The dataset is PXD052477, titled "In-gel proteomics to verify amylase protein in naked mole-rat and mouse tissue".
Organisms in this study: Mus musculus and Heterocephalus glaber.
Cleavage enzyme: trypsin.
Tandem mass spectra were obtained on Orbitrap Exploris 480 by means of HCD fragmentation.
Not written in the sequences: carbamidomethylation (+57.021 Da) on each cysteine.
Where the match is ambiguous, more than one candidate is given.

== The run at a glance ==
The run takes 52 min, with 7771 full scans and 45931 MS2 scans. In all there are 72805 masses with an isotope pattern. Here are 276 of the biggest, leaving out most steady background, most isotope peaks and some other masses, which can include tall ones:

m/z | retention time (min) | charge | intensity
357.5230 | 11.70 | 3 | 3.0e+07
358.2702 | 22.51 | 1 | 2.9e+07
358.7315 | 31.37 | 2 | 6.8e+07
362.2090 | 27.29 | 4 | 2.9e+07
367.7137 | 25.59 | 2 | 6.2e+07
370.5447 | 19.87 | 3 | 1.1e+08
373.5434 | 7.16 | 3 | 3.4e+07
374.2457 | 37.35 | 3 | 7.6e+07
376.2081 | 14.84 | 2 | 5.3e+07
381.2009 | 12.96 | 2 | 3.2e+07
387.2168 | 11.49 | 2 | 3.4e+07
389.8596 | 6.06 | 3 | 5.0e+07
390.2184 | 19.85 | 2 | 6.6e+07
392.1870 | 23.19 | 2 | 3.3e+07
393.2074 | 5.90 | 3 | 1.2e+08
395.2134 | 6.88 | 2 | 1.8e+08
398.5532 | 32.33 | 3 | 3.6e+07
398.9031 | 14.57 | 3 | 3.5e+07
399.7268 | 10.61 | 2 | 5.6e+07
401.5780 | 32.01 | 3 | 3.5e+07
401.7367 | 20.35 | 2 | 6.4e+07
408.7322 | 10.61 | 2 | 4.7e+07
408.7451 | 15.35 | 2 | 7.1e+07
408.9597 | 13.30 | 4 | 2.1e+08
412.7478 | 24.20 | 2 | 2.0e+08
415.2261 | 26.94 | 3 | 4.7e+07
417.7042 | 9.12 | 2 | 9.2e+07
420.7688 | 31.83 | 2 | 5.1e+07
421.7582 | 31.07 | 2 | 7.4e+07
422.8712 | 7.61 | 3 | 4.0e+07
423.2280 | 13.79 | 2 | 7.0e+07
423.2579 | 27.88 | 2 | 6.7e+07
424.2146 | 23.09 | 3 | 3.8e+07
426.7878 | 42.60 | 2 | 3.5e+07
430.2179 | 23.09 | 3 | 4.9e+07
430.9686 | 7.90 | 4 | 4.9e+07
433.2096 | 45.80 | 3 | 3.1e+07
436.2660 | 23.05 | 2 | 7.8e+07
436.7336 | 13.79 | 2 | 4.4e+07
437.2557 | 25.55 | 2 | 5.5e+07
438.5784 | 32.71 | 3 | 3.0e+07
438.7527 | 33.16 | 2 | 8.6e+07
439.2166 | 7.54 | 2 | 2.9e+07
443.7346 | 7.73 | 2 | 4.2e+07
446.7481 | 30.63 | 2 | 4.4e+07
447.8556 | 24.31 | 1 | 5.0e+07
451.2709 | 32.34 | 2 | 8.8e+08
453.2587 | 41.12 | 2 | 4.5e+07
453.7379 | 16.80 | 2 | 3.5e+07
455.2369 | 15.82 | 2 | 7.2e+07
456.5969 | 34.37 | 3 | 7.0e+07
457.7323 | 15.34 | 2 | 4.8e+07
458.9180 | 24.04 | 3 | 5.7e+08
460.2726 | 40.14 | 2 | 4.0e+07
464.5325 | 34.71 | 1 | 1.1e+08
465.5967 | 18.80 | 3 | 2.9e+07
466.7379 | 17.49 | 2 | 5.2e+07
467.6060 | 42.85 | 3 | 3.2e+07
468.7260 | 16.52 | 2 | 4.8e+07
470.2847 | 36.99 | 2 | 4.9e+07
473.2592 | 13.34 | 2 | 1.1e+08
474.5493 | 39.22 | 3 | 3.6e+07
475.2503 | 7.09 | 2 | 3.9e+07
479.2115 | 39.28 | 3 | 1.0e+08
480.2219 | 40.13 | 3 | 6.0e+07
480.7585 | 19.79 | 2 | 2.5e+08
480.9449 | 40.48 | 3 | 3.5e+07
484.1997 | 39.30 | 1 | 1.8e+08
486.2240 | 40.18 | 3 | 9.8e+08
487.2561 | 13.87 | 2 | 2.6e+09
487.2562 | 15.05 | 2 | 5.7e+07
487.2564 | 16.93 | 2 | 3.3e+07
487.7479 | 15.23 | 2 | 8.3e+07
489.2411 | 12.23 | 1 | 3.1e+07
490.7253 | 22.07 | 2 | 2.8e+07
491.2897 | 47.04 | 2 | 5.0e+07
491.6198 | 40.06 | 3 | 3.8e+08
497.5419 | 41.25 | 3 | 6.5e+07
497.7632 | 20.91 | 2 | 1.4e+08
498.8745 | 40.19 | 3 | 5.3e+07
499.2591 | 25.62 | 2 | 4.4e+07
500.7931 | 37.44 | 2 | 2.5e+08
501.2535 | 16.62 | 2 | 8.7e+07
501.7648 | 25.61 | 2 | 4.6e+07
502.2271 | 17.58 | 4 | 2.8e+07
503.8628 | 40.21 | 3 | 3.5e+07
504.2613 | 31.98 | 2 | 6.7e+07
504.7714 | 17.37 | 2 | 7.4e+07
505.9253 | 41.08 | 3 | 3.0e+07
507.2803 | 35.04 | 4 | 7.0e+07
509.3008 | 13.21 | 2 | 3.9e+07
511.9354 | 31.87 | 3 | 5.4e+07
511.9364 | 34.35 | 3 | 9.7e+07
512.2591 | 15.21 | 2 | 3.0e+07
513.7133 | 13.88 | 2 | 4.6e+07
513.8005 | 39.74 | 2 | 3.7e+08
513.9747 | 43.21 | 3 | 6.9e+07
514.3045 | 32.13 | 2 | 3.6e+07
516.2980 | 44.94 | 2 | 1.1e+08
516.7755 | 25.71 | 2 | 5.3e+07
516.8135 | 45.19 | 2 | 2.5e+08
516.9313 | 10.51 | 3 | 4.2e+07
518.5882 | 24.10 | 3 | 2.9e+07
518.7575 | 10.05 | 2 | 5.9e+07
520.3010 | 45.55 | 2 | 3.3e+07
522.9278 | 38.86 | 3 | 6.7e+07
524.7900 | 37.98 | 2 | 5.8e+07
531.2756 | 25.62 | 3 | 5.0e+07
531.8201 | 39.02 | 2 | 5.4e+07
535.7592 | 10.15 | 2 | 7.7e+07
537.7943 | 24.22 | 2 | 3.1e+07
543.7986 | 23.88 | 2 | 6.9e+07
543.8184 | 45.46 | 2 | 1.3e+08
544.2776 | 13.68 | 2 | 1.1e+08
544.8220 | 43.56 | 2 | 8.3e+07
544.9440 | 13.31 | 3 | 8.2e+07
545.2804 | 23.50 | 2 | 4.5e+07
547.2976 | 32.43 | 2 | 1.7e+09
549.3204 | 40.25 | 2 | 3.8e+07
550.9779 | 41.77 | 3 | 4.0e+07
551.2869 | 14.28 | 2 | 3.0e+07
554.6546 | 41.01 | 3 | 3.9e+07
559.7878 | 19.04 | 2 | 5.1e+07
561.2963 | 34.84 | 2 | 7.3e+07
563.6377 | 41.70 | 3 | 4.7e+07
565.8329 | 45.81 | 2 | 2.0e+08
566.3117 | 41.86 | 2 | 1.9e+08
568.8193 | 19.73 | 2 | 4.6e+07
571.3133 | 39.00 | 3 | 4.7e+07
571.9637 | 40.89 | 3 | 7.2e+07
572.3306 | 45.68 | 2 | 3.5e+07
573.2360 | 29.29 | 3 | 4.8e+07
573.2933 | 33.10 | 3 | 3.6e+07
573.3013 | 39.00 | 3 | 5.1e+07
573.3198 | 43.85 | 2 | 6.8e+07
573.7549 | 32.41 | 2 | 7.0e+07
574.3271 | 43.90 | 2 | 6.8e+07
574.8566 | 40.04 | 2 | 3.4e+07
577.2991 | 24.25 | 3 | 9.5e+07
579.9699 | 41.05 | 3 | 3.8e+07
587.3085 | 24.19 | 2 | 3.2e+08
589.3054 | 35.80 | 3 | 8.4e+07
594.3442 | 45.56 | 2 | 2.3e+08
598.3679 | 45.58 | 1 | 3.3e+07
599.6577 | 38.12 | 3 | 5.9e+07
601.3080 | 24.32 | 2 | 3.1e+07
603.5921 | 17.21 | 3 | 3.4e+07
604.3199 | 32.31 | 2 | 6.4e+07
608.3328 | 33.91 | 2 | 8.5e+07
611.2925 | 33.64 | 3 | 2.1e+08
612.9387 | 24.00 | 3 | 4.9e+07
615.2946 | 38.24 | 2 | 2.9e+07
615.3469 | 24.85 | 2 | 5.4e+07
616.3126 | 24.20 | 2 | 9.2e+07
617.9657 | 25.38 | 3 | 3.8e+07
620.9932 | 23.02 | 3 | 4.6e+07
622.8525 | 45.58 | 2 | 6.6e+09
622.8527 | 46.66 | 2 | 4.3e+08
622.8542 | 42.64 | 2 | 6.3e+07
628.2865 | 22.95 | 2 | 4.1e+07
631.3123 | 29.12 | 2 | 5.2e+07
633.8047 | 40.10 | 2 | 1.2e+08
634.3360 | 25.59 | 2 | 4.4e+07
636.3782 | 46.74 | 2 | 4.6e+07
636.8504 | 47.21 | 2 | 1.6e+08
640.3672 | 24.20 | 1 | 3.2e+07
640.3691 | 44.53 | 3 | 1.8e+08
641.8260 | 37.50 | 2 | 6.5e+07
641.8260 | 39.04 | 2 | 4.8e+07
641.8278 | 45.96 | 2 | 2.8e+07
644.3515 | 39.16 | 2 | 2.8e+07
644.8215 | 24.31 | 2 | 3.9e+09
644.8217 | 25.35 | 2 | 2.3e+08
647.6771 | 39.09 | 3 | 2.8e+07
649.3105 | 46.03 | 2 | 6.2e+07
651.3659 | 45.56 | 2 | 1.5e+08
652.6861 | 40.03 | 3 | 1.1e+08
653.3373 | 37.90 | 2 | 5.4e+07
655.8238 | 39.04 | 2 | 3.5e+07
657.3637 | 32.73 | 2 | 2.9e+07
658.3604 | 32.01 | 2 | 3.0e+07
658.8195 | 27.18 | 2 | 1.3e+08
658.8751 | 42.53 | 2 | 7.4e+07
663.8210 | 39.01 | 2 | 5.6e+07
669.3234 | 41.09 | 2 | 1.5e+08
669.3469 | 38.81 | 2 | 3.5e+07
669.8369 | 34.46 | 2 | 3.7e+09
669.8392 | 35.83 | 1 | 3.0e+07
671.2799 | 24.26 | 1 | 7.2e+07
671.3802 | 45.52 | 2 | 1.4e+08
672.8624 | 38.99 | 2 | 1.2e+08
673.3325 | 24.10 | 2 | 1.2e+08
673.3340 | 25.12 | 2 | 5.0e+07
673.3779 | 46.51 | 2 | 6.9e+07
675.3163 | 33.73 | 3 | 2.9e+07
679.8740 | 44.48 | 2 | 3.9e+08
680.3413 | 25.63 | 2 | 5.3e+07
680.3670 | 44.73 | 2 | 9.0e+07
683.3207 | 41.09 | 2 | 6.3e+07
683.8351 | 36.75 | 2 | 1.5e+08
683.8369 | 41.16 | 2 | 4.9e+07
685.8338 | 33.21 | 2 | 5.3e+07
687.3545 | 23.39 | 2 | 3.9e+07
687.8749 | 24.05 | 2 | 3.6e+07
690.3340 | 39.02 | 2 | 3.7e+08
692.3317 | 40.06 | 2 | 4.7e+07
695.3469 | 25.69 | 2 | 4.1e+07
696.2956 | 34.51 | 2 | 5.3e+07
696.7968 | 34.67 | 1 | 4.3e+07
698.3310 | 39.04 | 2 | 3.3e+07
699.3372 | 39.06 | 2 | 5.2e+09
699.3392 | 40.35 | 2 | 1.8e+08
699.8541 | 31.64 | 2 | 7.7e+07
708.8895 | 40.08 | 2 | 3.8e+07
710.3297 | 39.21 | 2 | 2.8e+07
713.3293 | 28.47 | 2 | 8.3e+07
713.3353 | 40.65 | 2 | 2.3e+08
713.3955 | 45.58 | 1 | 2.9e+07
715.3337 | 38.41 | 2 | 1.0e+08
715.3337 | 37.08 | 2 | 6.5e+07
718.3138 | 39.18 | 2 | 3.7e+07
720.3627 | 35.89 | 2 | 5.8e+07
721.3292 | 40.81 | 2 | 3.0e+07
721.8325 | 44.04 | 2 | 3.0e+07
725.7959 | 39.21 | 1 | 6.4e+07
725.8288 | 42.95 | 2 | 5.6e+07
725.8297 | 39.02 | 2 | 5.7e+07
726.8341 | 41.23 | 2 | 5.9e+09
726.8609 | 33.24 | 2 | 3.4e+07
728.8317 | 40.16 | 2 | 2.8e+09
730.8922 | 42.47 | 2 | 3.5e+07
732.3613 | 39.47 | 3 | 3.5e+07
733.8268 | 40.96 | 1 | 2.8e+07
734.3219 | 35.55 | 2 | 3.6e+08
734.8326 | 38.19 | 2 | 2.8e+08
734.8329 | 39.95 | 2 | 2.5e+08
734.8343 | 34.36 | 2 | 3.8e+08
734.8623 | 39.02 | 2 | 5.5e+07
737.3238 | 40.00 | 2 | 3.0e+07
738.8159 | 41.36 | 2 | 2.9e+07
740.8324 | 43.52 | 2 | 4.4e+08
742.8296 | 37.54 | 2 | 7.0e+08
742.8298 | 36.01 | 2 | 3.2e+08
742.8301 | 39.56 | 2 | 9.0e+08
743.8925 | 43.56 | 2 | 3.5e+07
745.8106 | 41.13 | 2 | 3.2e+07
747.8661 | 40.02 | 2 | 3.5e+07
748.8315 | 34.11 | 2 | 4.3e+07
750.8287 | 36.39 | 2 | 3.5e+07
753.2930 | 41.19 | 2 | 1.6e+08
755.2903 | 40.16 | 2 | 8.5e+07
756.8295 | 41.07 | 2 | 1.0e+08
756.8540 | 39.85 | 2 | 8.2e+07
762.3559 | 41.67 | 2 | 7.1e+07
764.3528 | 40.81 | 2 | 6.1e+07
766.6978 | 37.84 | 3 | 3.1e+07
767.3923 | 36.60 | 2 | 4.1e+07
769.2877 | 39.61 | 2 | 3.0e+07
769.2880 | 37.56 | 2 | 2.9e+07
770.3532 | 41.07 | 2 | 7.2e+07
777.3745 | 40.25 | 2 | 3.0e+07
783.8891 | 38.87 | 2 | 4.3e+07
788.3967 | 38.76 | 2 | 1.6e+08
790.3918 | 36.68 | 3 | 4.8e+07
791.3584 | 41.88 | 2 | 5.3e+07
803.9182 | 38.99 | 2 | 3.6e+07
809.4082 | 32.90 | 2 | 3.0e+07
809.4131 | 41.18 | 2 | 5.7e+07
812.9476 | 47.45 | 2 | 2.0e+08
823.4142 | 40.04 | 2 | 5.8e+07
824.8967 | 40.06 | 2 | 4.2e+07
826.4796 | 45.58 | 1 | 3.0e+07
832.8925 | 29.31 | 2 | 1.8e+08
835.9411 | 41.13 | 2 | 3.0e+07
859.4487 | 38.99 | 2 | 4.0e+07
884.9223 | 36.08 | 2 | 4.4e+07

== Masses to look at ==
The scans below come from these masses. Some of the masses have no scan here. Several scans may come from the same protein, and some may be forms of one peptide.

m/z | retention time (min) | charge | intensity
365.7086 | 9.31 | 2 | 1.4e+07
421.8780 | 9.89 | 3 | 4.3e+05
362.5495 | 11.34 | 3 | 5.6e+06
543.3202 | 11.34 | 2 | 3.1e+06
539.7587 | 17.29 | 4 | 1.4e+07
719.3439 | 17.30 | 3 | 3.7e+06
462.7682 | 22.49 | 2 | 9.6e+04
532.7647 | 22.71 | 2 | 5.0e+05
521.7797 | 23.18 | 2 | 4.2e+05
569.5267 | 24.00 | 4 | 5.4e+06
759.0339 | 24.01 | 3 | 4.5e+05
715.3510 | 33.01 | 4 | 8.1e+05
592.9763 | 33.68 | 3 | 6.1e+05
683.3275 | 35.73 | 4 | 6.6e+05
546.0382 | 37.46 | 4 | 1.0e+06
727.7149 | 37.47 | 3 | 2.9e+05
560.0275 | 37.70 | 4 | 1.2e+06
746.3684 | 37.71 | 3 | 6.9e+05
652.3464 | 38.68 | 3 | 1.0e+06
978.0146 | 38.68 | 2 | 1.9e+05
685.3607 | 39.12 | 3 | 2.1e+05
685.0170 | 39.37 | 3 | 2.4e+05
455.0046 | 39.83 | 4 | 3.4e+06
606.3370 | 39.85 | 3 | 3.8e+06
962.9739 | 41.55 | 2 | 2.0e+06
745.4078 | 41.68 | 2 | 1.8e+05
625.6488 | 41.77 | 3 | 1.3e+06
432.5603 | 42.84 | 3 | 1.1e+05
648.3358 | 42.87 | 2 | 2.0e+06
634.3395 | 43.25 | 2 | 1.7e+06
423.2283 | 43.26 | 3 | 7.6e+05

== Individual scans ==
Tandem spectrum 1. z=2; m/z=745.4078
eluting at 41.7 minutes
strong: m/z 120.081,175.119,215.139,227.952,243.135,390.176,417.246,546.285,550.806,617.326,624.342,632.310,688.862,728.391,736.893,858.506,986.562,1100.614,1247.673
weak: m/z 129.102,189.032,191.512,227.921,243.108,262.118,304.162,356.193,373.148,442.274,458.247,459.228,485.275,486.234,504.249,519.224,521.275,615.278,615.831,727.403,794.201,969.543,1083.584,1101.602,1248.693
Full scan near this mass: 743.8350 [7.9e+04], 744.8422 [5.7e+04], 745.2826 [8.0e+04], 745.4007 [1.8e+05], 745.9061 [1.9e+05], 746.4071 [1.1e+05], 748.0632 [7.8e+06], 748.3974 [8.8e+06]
Ranked matches:
1. LEFNQIKAEIER: 99%
Source protein: Myosin-6 (GW7_06150, G5ASL9, Heterocephalus glaber) (or a close relative)
Fragment matches: [(120.081, "immonium F"), (175.119, "y1"), (215.139, "a2"), (243.108, "NQ internal"), (243.135, "b2"), (262.118, "FN internal"), (304.162, "y2"), (356.193, "NQI internal"), (390.176, "FNQ internal"), (417.246, "y3"), (485.275, "y8-NH3^2"), (486.234, "b4-H2O"), (504.249, "b4"), (519.224, "EFNQ internal"), (546.285, "y4"), (550.806, "y9^2"), (615.278, "b5-NH3"), (615.831, "y10-NH3^2"), (617.326, "y5"), (624.342, "y10^2"), (632.310, "b5"), (688.862, "y11^2"), (727.403, "y6-H2O"), (728.391, "y6-NH3"), (736.893, "prec-NH3^2"), (858.506, "y7"), (969.543, "y8-NH3"), (986.562, "y8"), (1083.584, "y9-NH3"), (1100.614, "y9"), (1247.673, "y10")]

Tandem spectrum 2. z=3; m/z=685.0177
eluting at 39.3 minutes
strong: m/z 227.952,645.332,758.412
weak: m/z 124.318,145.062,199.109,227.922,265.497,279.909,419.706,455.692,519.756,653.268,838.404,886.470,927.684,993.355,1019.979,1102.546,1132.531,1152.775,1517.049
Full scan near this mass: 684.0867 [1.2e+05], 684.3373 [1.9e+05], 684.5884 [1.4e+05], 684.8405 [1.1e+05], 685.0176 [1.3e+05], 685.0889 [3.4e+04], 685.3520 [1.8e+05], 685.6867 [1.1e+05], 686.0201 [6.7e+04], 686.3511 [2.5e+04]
Ranked matches:
1. KHADSVAELSEQIDNLQR: 90%
Source protein: Myosin-6 (GW7_06150, G5ASL9, Heterocephalus glaber)
Fragment matches: [(419.706, "b8^2"), (519.756, "b10^2"), (645.332, "y5"), (758.412, "y6"), (838.404, "b8"), (886.470, "y7"), (1102.546, "y9")]

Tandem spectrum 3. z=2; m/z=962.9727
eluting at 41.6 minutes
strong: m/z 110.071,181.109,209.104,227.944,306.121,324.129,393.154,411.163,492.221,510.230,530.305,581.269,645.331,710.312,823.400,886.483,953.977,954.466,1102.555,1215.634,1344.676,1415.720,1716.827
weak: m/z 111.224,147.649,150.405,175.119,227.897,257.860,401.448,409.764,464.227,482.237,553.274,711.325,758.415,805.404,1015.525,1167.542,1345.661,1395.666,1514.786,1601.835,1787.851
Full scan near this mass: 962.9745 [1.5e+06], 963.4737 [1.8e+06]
Against scan 2, the neutral mass is about 128.10 Da lighter. Shared peaks include scan 2's y5, y6, y7 and y9. Shifted by that mass: scan 2's b8 to 710.312 (b7 here).
Ranked matches:
1. HADSVAELSEQIDNLQR: 99%
Source protein: Myosin-6 (GW7_06150, G5ASL9, Heterocephalus glaber)
Fragment matches: [(110.071, "immonium H"), (175.119, "y1"), (181.109, "a2"), (209.104, "b2"), (306.121, "b3-H2O"), (324.129, "b3"), (393.154, "b4-H2O"), (411.163, "b4"), (482.237, "a5"), (492.221, "b5-H2O"), (510.230, "b5"), (530.305, "y4"), (553.274, "a6"), (581.269, "b6"), (645.331, "y5"), (710.312, "b7"), (758.415, "y6"), (823.400, "b8"), (886.483, "y7"), (953.977, "prec-H2O^2"), (954.466, "prec-NH3^2"), (1015.525, "y8"), (1102.555, "y9"), (1167.542, "b11"), (1215.634, "y10"), (1344.676, "y11"), (1395.666, "b13"), (1415.720, "y12"), (1514.786, "y13"), (1601.835, "y14"), (1716.827, "y15"), (1787.851, "y16")]

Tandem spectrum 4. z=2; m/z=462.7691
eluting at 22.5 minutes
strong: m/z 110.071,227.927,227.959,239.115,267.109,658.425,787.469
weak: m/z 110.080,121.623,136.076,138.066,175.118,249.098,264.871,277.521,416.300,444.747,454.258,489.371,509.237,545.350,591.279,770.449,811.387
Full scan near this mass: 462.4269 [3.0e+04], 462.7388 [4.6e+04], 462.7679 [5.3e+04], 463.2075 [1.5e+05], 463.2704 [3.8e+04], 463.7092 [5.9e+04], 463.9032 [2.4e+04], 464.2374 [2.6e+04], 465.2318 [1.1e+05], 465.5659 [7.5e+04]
Ranked matches:
1. HELEKIR: 99%
Source protein: Myosin-6 (GW7_06150, G5ASL9, Heterocephalus glaber) (or a close relative)
Fragment matches: [(110.071, "immonium H"), (175.118, "y1"), (239.115, "a2"), (249.098, "b2-H2O"), (267.109, "b2"), (416.300, "y3"), (454.258, "prec-NH3^2"), (509.237, "b4"), (545.350, "y4"), (658.425, "y5"), (770.449, "y6-NH3"), (787.469, "y6")]

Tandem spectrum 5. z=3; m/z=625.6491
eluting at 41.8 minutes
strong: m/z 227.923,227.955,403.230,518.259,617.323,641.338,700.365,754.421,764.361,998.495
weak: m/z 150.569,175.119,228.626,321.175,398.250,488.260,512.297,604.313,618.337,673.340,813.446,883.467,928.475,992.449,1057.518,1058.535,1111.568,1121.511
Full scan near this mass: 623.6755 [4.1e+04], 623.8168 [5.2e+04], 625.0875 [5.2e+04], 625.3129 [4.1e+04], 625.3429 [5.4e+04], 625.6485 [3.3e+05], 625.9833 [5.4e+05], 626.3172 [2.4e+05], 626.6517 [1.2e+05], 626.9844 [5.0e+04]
Ranked matches:
1. RLQNEIEDLM[Oxidation]VDVER: 99%
Source protein: Myosin-6 (GW7_06150, G5ASL9, Heterocephalus glaber) (or a close relative)
Fragment matches: [(175.119, "y1"), (321.175, "b5^2"), (398.250, "b3"), (403.230, "y3"), (512.297, "b4"), (518.259, "y4"), (604.313, "prec-CH4SO^3"), (617.323, "y5"), (641.338, "b5"), (700.365, "y6-CH4SO"), (754.421, "b6"), (764.361, "y6"), (813.446, "y7-CH4SO"), (883.467, "b7"), (928.475, "y8-CH4SO"), (998.495, "b8"), (1057.518, "y9-CH4SO"), (1111.568, "b9"), (1121.511, "y9")]

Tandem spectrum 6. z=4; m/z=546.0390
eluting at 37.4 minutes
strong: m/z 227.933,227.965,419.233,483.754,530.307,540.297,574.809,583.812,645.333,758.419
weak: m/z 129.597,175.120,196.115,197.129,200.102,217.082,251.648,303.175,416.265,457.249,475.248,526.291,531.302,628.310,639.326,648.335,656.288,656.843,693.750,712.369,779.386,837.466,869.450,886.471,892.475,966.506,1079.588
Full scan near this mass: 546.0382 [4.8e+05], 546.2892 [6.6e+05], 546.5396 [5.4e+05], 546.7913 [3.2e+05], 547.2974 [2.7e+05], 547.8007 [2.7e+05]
Relative to scan 2, this peptide measures about 128.10 Da heavier. Recurring here: scan 2's y5, y6 and y7. Shifted by that mass, divided by the ion's charge: scan 2's b8 to 966.506 (b9 here), b8^2 to 483.754 (b9^2 here), b10^2 to 583.812 (b11^2 here).
Ranked matches:
1. KKHADSVAELSEQIDNLQR: 99%
Source protein: Myosin-6 (GW7_06150, G5ASL9, Heterocephalus glaber)
Fragment matches: [(175.120, "y1"), (217.082, "SE internal"), (303.175, "y2"), (416.265, "y3"), (419.233, "b8^2"), (475.248, "b13^3"), (483.754, "b9^2"), (530.307, "y4"), (540.297, "b10^2"), (574.809, "b11-H2O^2"), (583.812, "b11^2"), (628.310, "y5-NH3"), (639.326, "b12-H2O^2"), (645.333, "y5"), (648.335, "b12^2"), (712.369, "b13^2"), (758.419, "y6"), (837.466, "b8"), (869.450, "y7-NH3"), (886.471, "y7"), (966.506, "b9"), (1079.588, "b10")]

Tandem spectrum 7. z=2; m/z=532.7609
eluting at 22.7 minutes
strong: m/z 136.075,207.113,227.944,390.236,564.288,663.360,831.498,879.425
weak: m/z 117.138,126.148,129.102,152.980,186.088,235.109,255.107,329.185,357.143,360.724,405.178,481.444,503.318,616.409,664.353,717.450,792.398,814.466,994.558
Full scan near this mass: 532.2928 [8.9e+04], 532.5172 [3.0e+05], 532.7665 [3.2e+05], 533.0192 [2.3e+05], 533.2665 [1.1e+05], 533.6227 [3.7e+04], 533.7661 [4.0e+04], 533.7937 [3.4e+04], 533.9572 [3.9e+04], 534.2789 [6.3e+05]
Ranked matches:
1. ANSEVAQW[Trp->Kynurenin]R: 85%
Source protein: Myosin-6 (GW7_06150, G5ASL9, Heterocephalus glaber) (or a close relative)
Fragment matches: [(186.088, "b2"), (255.107, "b3-H2O"), (564.288, "y4"), (663.360, "y5"), (792.398, "y6"), (879.425, "y7")]

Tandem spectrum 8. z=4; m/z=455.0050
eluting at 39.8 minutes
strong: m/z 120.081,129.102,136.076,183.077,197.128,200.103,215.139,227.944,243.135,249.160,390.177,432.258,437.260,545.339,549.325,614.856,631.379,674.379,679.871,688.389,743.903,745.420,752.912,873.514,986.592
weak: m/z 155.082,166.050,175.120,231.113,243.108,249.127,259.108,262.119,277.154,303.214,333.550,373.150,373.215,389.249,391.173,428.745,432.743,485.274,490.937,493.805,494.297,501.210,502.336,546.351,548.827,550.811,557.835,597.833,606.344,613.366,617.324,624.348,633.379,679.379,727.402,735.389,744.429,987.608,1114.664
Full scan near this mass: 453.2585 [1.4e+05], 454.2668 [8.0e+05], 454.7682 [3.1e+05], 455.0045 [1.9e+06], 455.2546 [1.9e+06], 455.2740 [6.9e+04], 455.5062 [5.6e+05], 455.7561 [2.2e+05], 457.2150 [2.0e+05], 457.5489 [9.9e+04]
Ranked matches:
1. AQLEFNQIKAEIERK: 99%
Source protein: Myosin-6 (GW7_06150, G5ASL9, Heterocephalus glaber) (or a close relative)
Fragment matches: [(120.081, "immonium F"), (129.102, "y1-H2O"), (183.077, "b2-NH3"), (200.103, "b2"), (215.139, "LE-CO internal"), (243.108, "NQ internal"), (243.135, "LE internal"), (262.119, "FN internal"), (303.214, "y2"), (373.215, "y6^2"), (390.177, "FNQ internal"), (428.745, "y7-NH3^2"), (432.258, "y3"), (437.260, "y7^2"), (493.805, "y8^2"), (545.339, "y4"), (548.827, "y9-H2O^2"), (549.325, "y9-NH3^2"), (557.835, "y9^2"), (606.344, "y10-NH3^2"), (614.856, "y10^2"), (674.379, "y5"), (679.379, "y11-H2O^2"), (679.871, "y11-NH3^2"), (688.389, "y11^2"), (727.402, "y6-H2O"), (743.903, "y12-H2O^2"), (745.420, "y6"), (752.912, "y12^2"), (873.514, "y7"), (986.592, "y8"), (1114.664, "y9")]

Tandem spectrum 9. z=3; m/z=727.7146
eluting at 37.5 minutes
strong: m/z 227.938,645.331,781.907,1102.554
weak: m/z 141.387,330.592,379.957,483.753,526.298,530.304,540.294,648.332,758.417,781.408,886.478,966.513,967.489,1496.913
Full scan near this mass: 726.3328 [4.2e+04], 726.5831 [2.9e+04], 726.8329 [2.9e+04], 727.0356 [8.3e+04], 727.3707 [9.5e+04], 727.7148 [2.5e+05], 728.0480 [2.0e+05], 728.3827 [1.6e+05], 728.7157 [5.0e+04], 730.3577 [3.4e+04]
Same neutral mass as scan 6, at another charge and at about the same time. Recurring here: scan 6's b9, b9^2, b10^2, b12^2, y4, y5, y6 and y7.
Ranked matches:
1. KKHADSVAELSEQIDNLQR: 90%
Source protein: Myosin-6 (GW7_06150, G5ASL9, Heterocephalus glaber)
Fragment matches: [(483.753, "b9^2"), (530.304, "y4"), (540.294, "b10^2"), (645.331, "y5"), (648.332, "b12^2"), (758.417, "y6"), (886.478, "y7"), (966.513, "b9"), (1102.554, "y9")]

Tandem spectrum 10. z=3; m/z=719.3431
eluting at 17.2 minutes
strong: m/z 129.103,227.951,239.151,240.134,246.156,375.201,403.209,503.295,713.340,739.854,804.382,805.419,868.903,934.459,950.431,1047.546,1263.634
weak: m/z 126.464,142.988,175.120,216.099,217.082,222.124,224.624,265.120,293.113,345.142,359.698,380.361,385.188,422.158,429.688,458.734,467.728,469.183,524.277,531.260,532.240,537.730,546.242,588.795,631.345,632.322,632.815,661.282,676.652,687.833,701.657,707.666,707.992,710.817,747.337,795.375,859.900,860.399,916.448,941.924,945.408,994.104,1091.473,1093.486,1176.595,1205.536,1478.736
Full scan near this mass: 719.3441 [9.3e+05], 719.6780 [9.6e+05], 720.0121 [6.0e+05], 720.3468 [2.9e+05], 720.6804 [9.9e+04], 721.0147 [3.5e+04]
Ranked matches:
1. QKYEESQSELESSQKEAR: 99%
Source protein: Myosin-6 (GW7_06150, G5ASL9, Heterocephalus glaber) (or a close relative)
Fragment matches: [(175.120, "y1"), (216.099, "SQ internal"), (217.082, "ES internal"), (239.151, "b2-H2O"), (240.134, "b2-NH3"), (246.156, "y2"), (265.120, "YE-CO internal"), (293.113, "YE internal"), (345.142, "ESQ internal"), (359.698, "y6^2"), (375.201, "y3"), (403.209, "y7^2"), (422.158, "YEE internal"), (458.734, "y8-H2O^2"), (467.728, "y8^2"), (503.295, "y4"), (524.277, "y9^2"), (531.260, "b4-H2O"), (532.240, "b4-NH3"), (546.242, "b9-H2O^2"), (588.795, "y10^2"), (631.345, "y5"), (632.322, "y11^2"), (661.282, "b5-NH3"), (687.833, "y12-NH3^2"), (710.817, "b12-H2O^2"), (713.340, "prec-H2O^3"), (739.854, "y13^2"), (747.337, "b6-H2O"), (795.375, "y14-H2O^2"), (804.382, "y14^2"), (805.419, "y7"), (859.900, "y15-H2O^2"), (860.399, "y15-NH3^2"), (868.903, "y15^2"), (916.448, "y8-H2O"), (934.459, "y8"), (941.924, "y16-NH3^2"), (950.431, "y16^2"), (1047.546, "y9"), (1091.473, "b9-H2O"), (1176.595, "y10"), (1205.536, "b10-NH3"), (1263.634, "y11"), (1478.736, "y13")]

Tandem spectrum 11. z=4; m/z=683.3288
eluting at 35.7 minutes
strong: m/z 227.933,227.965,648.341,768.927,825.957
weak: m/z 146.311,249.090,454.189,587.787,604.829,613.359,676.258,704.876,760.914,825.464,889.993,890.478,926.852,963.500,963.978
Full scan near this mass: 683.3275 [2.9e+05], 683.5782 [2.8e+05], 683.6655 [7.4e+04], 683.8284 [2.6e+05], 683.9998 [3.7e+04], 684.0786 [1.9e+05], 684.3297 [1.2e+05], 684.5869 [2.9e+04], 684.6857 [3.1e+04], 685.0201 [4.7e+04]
Ranked matches:
1. M[Oxidation]EGDLNEM[Oxidation]EIQLSHANRLAAEAQK: 90%
Source protein: Myosin-6 (GW7_06150, G5ASL9, Heterocephalus glaber)
Fragment matches: [(249.090, "a2"), (604.829, "y11^2"), (648.341, "y12^2"), (676.258, "b6"), (704.876, "y13^2"), (768.927, "y14^2"), (825.464, "y15^2"), (889.993, "y16^2"), (963.500, "y17^2")]

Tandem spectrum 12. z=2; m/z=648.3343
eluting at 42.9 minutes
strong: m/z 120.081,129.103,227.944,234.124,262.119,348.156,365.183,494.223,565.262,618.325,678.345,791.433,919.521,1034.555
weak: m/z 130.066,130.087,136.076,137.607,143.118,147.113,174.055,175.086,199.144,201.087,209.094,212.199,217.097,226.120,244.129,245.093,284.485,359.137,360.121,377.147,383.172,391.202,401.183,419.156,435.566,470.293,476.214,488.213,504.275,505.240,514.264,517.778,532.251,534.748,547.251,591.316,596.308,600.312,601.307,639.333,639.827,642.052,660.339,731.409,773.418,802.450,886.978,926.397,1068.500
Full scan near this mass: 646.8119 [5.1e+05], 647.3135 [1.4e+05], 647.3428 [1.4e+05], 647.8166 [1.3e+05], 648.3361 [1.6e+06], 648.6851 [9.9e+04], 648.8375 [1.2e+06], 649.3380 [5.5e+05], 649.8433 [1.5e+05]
Ranked matches:
1. NFDKILAEW[Dioxidation]K: 90%
Source protein: Myosin-6 (GW7_06150, G5ASL9, Heterocephalus glaber) (or a close relative)
Fragment matches: [(120.081, "immonium F"), (129.103, "y1-H2O"), (130.087, "y1-NH3"), (147.113, "y1"), (201.087, "AE internal"), (234.124, "a2"), (244.129, "DK internal"), (245.093, "b2-NH3"), (262.119, "b2"), (348.156, "y2-NH3"), (359.137, "b3-H2O"), (360.121, "b3-NH3"), (365.183, "y2"), (377.147, "b3"), (419.156, "AEW[Dioxidation] internal"), (476.214, "y3-H2O"), (488.213, "b4-NH3"), (494.223, "y3"), (505.240, "b4"), (517.778, "y8^2"), (547.251, "y4-H2O"), (565.262, "y4"), (591.316, "y9^2"), (600.312, "b5-H2O"), (601.307, "b5-NH3"), (618.325, "b5"), (639.333, "prec-H2O^2"), (639.827, "prec-NH3^2"), (660.339, "y5-H2O"), (678.345, "y5"), (731.409, "b6"), (773.418, "y6-H2O"), (791.433, "y6"), (802.450, "b7"), (919.521, "y7"), (1034.555, "y8")]

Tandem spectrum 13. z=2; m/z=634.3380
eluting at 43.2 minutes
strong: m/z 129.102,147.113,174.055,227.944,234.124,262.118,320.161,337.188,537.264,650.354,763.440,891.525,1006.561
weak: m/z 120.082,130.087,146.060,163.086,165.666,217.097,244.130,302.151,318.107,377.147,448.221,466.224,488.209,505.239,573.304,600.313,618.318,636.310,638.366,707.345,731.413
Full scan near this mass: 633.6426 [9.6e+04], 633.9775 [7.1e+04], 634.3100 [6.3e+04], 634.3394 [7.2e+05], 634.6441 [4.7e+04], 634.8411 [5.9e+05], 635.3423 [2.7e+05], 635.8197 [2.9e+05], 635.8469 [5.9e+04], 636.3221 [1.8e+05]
Against scan 12, this peptide measures about 27.99 Da lighter. Shared peaks include that scan's b2, b3, b4, b5, b6 and y1. Moved by the same mass: scan 12's y2 to 337.188, y3 to 466.224, y4 to 537.264, y5 to 650.354, y6 to 763.440.
Ranked matches:
1. NFDKILAEW[Trp->Kynurenin]K: 90%
Source protein: Myosin-6 (GW7_06150, G5ASL9, Heterocephalus glaber) (or a close relative)
Fragment matches: [(120.082, "immonium F"), (129.102, "y1-H2O"), (130.087, "y1-NH3"), (147.113, "y1"), (234.124, "a2"), (244.130, "DK internal"), (262.118, "b2"), (320.161, "y2-NH3"), (337.188, "y2"), (377.147, "b3"), (448.221, "y3-H2O"), (466.224, "y3"), (488.209, "b4-NH3"), (505.239, "b4"), (537.264, "y4"), (600.313, "b5-H2O"), (618.318, "b5"), (650.354, "y5"), (731.413, "b6"), (763.440, "y6"), (891.525, "y7"), (1006.561, "y8")]

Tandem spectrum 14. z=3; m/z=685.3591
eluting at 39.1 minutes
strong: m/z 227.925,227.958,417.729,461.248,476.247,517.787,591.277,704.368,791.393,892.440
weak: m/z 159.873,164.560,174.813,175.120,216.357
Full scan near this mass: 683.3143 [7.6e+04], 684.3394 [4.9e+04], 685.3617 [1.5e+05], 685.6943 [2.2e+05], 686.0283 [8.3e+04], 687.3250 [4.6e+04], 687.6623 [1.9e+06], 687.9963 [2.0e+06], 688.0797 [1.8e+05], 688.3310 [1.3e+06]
Ranked matches:
1. NHLRVVDSLQTSLDAETR: 99%
Source protein: Myosin-6 (GW7_06150, G5ASL9, Heterocephalus glaber)
Fragment matches: [(175.120, "y1"), (417.729, "b7^2"), (461.248, "b8^2"), (476.247, "y4"), (517.787, "b9^2"), (591.277, "y5"), (704.368, "y6"), (791.393, "y7"), (892.440, "y8")]

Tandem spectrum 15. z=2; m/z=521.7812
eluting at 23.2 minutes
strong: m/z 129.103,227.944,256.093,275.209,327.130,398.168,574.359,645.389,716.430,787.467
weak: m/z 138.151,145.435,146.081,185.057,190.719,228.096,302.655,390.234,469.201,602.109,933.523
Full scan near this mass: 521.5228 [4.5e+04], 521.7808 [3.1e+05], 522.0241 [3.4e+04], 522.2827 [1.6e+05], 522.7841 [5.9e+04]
Ranked matches:
1. SN[Ammonia-loss]AAAAALDKK: 75%
Source protein: Myosin-6 (GW7_06150, G5ASL9, Heterocephalus glaber) (or a close relative), if the peptide is right
Fragment matches: [(129.103, "y1-H2O"), (185.057, "b2"), (228.096, "a3"), (256.093, "b3"), (275.209, "y2"), (327.130, "b4"), (390.234, "y3"), (398.168, "b5"), (469.201, "b6"), (574.359, "y5"), (645.389, "y6"), (716.430, "y7"), (787.467, "y8")]

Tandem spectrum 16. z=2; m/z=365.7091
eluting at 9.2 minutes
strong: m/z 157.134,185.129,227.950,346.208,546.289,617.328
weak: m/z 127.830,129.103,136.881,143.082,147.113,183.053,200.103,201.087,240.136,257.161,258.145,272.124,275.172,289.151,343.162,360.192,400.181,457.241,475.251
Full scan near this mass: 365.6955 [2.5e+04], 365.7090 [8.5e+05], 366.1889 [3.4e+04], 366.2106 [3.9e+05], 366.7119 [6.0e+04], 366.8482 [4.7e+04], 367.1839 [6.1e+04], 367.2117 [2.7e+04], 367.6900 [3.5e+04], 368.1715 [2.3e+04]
Ranked matches:
1. LAAEAQK: 98%
Source protein: Myosin-6 (GW7_06150, G5ASL9, Heterocephalus glaber)
Fragment matches: [(129.103, "y1-H2O"), (143.082, "AA internal"), (147.113, "y1"), (157.134, "a2"), (185.129, "b2"), (200.103, "AQ internal"), (201.087, "AE internal"), (257.161, "y2-H2O"), (258.145, "y2-NH3"), (272.124, "AAE internal"), (275.172, "y2"), (343.162, "AAEA internal"), (346.208, "y3"), (400.181, "AEAQ internal"), (457.241, "y4-H2O"), (475.251, "y4"), (546.289, "y5"), (617.328, "y6")]

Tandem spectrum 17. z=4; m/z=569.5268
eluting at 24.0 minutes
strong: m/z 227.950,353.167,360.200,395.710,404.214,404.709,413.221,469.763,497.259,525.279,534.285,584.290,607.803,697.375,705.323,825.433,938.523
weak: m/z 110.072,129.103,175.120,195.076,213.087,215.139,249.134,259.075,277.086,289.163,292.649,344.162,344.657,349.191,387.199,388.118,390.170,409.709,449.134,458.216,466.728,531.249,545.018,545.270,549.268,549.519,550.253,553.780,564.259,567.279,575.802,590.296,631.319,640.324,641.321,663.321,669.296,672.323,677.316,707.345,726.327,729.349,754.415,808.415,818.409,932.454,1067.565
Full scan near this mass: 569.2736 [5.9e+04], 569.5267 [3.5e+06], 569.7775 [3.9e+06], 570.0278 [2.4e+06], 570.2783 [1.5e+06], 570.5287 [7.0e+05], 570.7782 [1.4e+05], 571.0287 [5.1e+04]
Ranked matches:
1. KKM[Oxidation]EGDLNEM[Oxidation]EIQLSHANR: 99%
Source protein: Myosin-6 (GW7_06150, G5ASL9, Heterocephalus glaber)
Fragment matches: [(110.072, "immonium H"), (129.103, "b2^2"), (175.120, "y1"), (249.134, "y4^2"), (259.075, "M[Oxidation]E-H2O internal"), (277.086, "M[Oxidation]E internal"), (289.163, "y2"), (292.649, "y5^2"), (344.162, "b6-H2O^2"), (344.657, "b6-NH3^2"), (349.191, "y6^2"), (353.167, "b6^2"), (360.200, "y3"), (390.170, "M[Oxidation]EI internal"), (404.214, "y7-H2O^2"), (404.709, "y7-NH3^2"), (409.709, "b7^2"), (413.221, "y7^2"), (449.134, "M[Oxidation]EGD internal"), (458.216, "b8-NH3^2"), (466.728, "b8^2"), (469.763, "y8^2"), (497.259, "y4"), (525.279, "y9-H2O^2"), (531.249, "b9^2"), (534.285, "y9^2"), (575.802, "y10-CH4SO^2"), (584.290, "y5"), (590.296, "b5"), (607.803, "y10^2"), (640.324, "y11-CH4SO^2"), (663.321, "y11-H2O^2"), (669.296, "b11^2"), (672.323, "y11^2"), (697.375, "y6"), (705.323, "b6"), (729.349, "y12^2"), (754.415, "b7-CH4SO"), (808.415, "y7-NH3"), (818.409, "b7"), (825.433, "y7"), (932.454, "b8"), (938.523, "y8"), (1067.565, "y9")]

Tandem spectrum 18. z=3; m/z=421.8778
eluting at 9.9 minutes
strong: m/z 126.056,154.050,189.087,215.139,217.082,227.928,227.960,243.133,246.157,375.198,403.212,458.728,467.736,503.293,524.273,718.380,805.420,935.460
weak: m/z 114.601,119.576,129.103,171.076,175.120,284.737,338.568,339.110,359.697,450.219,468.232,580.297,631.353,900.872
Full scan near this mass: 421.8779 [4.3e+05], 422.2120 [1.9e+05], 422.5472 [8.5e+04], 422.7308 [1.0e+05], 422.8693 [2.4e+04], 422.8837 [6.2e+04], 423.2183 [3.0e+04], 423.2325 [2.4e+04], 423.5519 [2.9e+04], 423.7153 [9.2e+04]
Against scan 10, this peptide measures about 892.40 Da lighter. Shared peaks include scan 10's y3, y4, y5, y6^2, y7, y7^2, y8^2 and y9^2.
Ranked matches:
1. SELESSQKEAR: 99%
Source protein: Myosin-6 (GW7_06150, G5ASL9, Heterocephalus glaber) (or a close relative)
Fragment matches: [(175.120, "y1"), (189.087, "a2"), (215.139, "EL-CO internal"), (217.082, "b2"), (243.133, "EL internal"), (246.157, "y2"), (359.697, "y6^2"), (375.198, "y3"), (403.212, "y7^2"), (458.728, "y8-H2O^2"), (467.736, "y8^2"), (503.293, "y4"), (524.273, "y9^2"), (631.353, "y5"), (718.380, "y6"), (805.420, "y7")]

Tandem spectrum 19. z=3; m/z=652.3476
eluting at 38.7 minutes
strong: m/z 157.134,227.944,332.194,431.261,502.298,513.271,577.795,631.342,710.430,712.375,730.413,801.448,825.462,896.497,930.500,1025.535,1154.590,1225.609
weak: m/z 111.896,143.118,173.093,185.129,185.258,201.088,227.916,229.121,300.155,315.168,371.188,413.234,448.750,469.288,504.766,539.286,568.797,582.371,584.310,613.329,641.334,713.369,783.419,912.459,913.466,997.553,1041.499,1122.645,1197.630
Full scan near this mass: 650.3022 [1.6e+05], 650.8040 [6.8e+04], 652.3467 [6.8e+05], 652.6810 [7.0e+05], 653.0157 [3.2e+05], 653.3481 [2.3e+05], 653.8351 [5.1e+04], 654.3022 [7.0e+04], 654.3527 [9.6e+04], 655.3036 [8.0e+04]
Ranked matches:
1. LAQRLQDAEEAVEAVNAK: 99%
Source protein: Myosin-6 (GW7_06150, G5ASL9, Heterocephalus glaber) (or a close relative)
Fragment matches: [(157.134, "a2"), (173.093, "AE-CO internal"), (185.129, "b2"), (201.088, "AE internal"), (229.121, "VE internal"), (300.155, "EAV internal"), (315.168, "y3-NH3"), (332.194, "y3"), (413.234, "b7^2"), (431.261, "y4"), (448.750, "b8^2"), (469.288, "b4"), (502.298, "y5"), (504.766, "b9-NH3^2"), (513.271, "b9^2"), (568.797, "b10-H2O^2"), (577.795, "b10^2"), (582.371, "b5"), (613.329, "y6-H2O"), (631.342, "y6"), (710.430, "b6"), (730.413, "y7"), (801.448, "y8"), (825.462, "b7"), (896.497, "b8"), (912.459, "y17-H2O^2"), (913.466, "y9-NH3"), (930.500, "y9"), (1025.535, "b9"), (1154.590, "b10"), (1197.630, "a11"), (1225.609, "b11")]

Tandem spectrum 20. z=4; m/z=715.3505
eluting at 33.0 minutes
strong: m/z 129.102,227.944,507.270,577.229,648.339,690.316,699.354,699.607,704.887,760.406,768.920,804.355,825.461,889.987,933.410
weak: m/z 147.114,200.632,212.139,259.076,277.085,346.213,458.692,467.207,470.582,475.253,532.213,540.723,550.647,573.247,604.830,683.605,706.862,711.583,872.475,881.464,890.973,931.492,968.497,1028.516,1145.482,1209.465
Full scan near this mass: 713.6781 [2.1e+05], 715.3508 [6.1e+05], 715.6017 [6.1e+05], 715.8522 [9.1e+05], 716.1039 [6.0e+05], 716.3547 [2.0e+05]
Compared with scan 11, this peptide measures about 128.09 Da heavier. Recurring here: that scan's y11^2, y12^2, y13^2, y14^2, y15^2 and y16^2. Shifted by that mass: that scan's b6 to 804.355 (b7 here).
Ranked matches:
1. KM[Oxidation]EGDLNEM[Oxidation]EIQLSHANRLAAEAQK: 99%
Source protein: Myosin-6 (GW7_06150, G5ASL9, Heterocephalus glaber)
Fragment matches: [(129.102, "y1-H2O"), (147.114, "y1"), (212.139, "b2-CH4SO"), (259.076, "M[Oxidation]E-H2O internal"), (277.085, "M[Oxidation]E internal"), (346.213, "y3"), (458.692, "b8-NH3^2"), (467.207, "b8^2"), (475.253, "y4"), (532.213, "b9-NH3^2"), (540.723, "b9^2"), (550.647, "y15^3"), (577.229, "b5"), (604.830, "y11^2"), (648.339, "y12^2"), (690.316, "b6"), (699.354, "prec-CH4SO^4"), (699.607, "prec-CH4SO^4 13C"), (704.887, "y13^2"), (760.406, "y14-NH3^2"), (768.920, "y14^2"), (804.355, "b7"), (825.461, "y15^2"), (881.464, "y16-NH3^2"), (889.987, "y16^2"), (933.410, "b8"), (1145.482, "b10-CH4SO"), (1209.465, "b10")]

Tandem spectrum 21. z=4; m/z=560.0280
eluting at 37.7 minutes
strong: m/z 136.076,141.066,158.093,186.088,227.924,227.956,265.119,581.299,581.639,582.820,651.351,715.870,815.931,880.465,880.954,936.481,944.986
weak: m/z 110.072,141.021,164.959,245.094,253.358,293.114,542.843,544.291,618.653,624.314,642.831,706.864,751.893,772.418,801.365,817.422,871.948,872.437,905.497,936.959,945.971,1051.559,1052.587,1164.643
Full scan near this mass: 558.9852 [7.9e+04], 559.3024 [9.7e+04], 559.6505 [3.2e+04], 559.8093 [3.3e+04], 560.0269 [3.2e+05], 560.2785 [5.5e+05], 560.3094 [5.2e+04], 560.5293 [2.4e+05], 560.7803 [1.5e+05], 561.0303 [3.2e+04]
Ranked matches:
1. NAYEESLEHLETFKRENK: 99%
Source protein: Myosin-6 (GW7_06150, G5ASL9, Heterocephalus glaber) (or a close relative)
Fragment matches: [(110.072, "immonium H"), (136.076, "immonium Y"), (158.093, "a2"), (186.088, "b2"), (265.119, "YE-CO internal"), (293.114, "YE internal"), (544.291, "y13^3"), (582.820, "y9^2"), (642.831, "y10-NH3^2"), (651.351, "y10^2"), (706.864, "y11-H2O^2"), (715.870, "y11^2"), (772.418, "y12^2"), (815.931, "y13^2"), (871.948, "y14-NH3^2"), (880.465, "y14^2"), (905.497, "y7-NH3"), (944.986, "y15^2"), (1051.559, "y8"), (1164.643, "y9")]

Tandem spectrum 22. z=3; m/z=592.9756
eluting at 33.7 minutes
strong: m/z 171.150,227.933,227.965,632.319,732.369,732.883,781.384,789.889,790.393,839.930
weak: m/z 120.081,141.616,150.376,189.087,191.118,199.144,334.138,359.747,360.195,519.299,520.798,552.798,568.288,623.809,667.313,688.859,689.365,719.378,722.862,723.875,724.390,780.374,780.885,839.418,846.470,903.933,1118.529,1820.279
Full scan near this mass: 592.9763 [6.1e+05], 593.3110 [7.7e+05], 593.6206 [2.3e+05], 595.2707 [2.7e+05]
Ranked matches:
1. VVDSLQTSLDAETRSR: 99%
Source protein: Myosin-6 (GW7_06150, G5ASL9, Heterocephalus glaber)
Fragment matches: [(171.150, "a2"), (189.087, "TS internal"), (199.144, "b2"), (360.195, "y6^2"), (519.299, "y4"), (568.288, "y10^2"), (623.809, "y11-NH3^2"), (632.319, "y11^2"), (688.859, "y12^2"), (719.378, "y6"), (732.369, "y13^2"), (780.885, "y14-H2O^2"), (781.384, "y14-NH3^2"), (789.889, "y14^2"), (790.393, "y14^2 13C"), (839.418, "y15^2"), (1118.529, "y10-NH3")]

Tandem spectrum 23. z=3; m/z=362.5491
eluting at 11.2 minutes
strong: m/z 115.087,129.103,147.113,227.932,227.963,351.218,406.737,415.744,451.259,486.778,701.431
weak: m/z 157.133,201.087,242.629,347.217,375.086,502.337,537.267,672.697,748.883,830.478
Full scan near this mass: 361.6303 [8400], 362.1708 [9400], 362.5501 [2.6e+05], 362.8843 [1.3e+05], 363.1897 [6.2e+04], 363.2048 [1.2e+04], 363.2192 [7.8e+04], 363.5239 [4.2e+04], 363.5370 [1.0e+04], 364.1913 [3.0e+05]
Relative to scan 16, the neutral mass is about 355.22 Da heavier. Shared peaks include scan 16's y1. Moved by the same mass: that scan's y3 to 701.431 (y6 here), y4 to 830.478 (y7 here).
Ranked matches:
1. LAAEAQKQVK: 99%
Source protein: Myosin-6 (GW7_06150, G5ASL9, Heterocephalus glaber)
Fragment matches: [(129.103, "y1-H2O"), (147.113, "y1"), (157.133, "a2"), (201.087, "AE internal"), (351.218, "y6^2"), (406.737, "y7-H2O^2"), (415.744, "y7^2"), (451.259, "y8^2"), (486.778, "y9^2"), (502.337, "y4"), (701.431, "y6"), (830.478, "y7")]

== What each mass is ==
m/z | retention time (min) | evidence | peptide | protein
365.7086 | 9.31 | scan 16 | LAAEAQK | Myosin-6 (G5ASL9)
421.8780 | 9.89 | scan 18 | SELESSQKEAR | Myosin-6 (G5ASL9) (or a close relative)
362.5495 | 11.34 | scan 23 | LAAEAQKQVK | Myosin-6 (G5ASL9)
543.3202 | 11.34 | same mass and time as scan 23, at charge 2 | LAAEAQKQVK | Myosin-6 (G5ASL9)
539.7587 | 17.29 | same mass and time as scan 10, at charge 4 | QKYEESQSELESSQKEAR | Myosin-6 (G5ASL9) (or a close relative)
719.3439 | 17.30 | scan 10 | QKYEESQSELESSQKEAR | Myosin-6 (G5ASL9) (or a close relative)
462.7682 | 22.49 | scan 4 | HELEKIR | Myosin-6 (G5ASL9) (or a close relative)
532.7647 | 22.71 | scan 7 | ANSEVAQW[Trp->Kynurenin]R | Myosin-6 (G5ASL9) (or a close relative)
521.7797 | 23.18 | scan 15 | SN[Ammonia-loss]AAAAALDKK (uncertain) | Myosin-6 (G5ASL9) (or a close relative), if the peptide is right
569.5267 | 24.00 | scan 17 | KKM[Oxidation]EGDLNEM[Oxidation]EIQLSHANR | Myosin-6 (G5ASL9)
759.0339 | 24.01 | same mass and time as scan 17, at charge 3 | KKM[Oxidation]EGDLNEM[Oxidation]EIQLSHANR | Myosin-6 (G5ASL9)
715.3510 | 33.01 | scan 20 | KM[Oxidation]EGDLNEM[Oxidation]EIQLSHANRLAAEAQK | Myosin-6 (G5ASL9)
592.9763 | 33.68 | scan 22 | VVDSLQTSLDAETRSR | Myosin-6 (G5ASL9)
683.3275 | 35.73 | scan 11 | M[Oxidation]EGDLNEM[Oxidation]EIQLSHANRLAAEAQK | Myosin-6 (G5ASL9)
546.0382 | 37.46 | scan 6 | KKHADSVAELSEQIDNLQR | Myosin-6 (G5ASL9)
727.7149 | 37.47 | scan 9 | KKHADSVAELSEQIDNLQR | Myosin-6 (G5ASL9)
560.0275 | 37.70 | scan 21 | NAYEESLEHLETFKRENK | Myosin-6 (G5ASL9) (or a close relative)
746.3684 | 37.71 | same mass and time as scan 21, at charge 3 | NAYEESLEHLETFKRENK | Myosin-6 (G5ASL9) (or a close relative)
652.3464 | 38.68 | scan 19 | LAQRLQDAEEAVEAVNAK | Myosin-6 (G5ASL9) (or a close relative)
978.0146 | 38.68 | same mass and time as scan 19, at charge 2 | LAQRLQDAEEAVEAVNAK | Myosin-6 (G5ASL9) (or a close relative)
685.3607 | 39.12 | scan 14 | NHLRVVDSLQTSLDAETR | Myosin-6 (G5ASL9)
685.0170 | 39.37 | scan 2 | KHADSVAELSEQIDNLQR | Myosin-6 (G5ASL9)
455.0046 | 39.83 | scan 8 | AQLEFNQIKAEIERK | Myosin-6 (G5ASL9) (or a close relative)
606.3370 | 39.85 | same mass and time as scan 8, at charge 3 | AQLEFNQIKAEIERK | Myosin-6 (G5ASL9) (or a close relative)
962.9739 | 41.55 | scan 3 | HADSVAELSEQIDNLQR | Myosin-6 (G5ASL9)
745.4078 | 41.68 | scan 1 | LEFNQIKAEIER | Myosin-6 (G5ASL9) (or a close relative)
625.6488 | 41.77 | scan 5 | RLQNEIEDLM[Oxidation]VDVER | Myosin-6 (G5ASL9) (or a close relative)
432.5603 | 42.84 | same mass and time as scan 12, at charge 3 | NFDKILAEW[Dioxidation]K | Myosin-6 (G5ASL9) (or a close relative)
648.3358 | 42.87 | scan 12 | NFDKILAEW[Dioxidation]K | Myosin-6 (G5ASL9) (or a close relative)
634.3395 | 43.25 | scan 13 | NFDKILAEW[Trp->Kynurenin]K | Myosin-6 (G5ASL9) (or a close relative)
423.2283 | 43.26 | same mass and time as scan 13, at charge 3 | NFDKILAEW[Trp->Kynurenin]K | Myosin-6 (G5ASL9) (or a close relative)

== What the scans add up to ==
- Scans 1, 2, 3, 4, 5, 6, 7, 8, 9, 10, 11, 12, 13, 14, 16, 17, 18, 19, 20, 21, 22 and 23: 20 peptides of Myosin-6 (GW7_06150, G5ASL9, Heterocephalus glaber). These scans cover residues 1400-1418, 1620-1628, 1649-1666, 1676-1690, 1704-1731, 1742-1759, 1780-1786, 1817-1831, 1845-1864 and 1872-1900 of its 4163 residues. 10 of the peptides could also come from a close relative. Scan 15 may belong here too.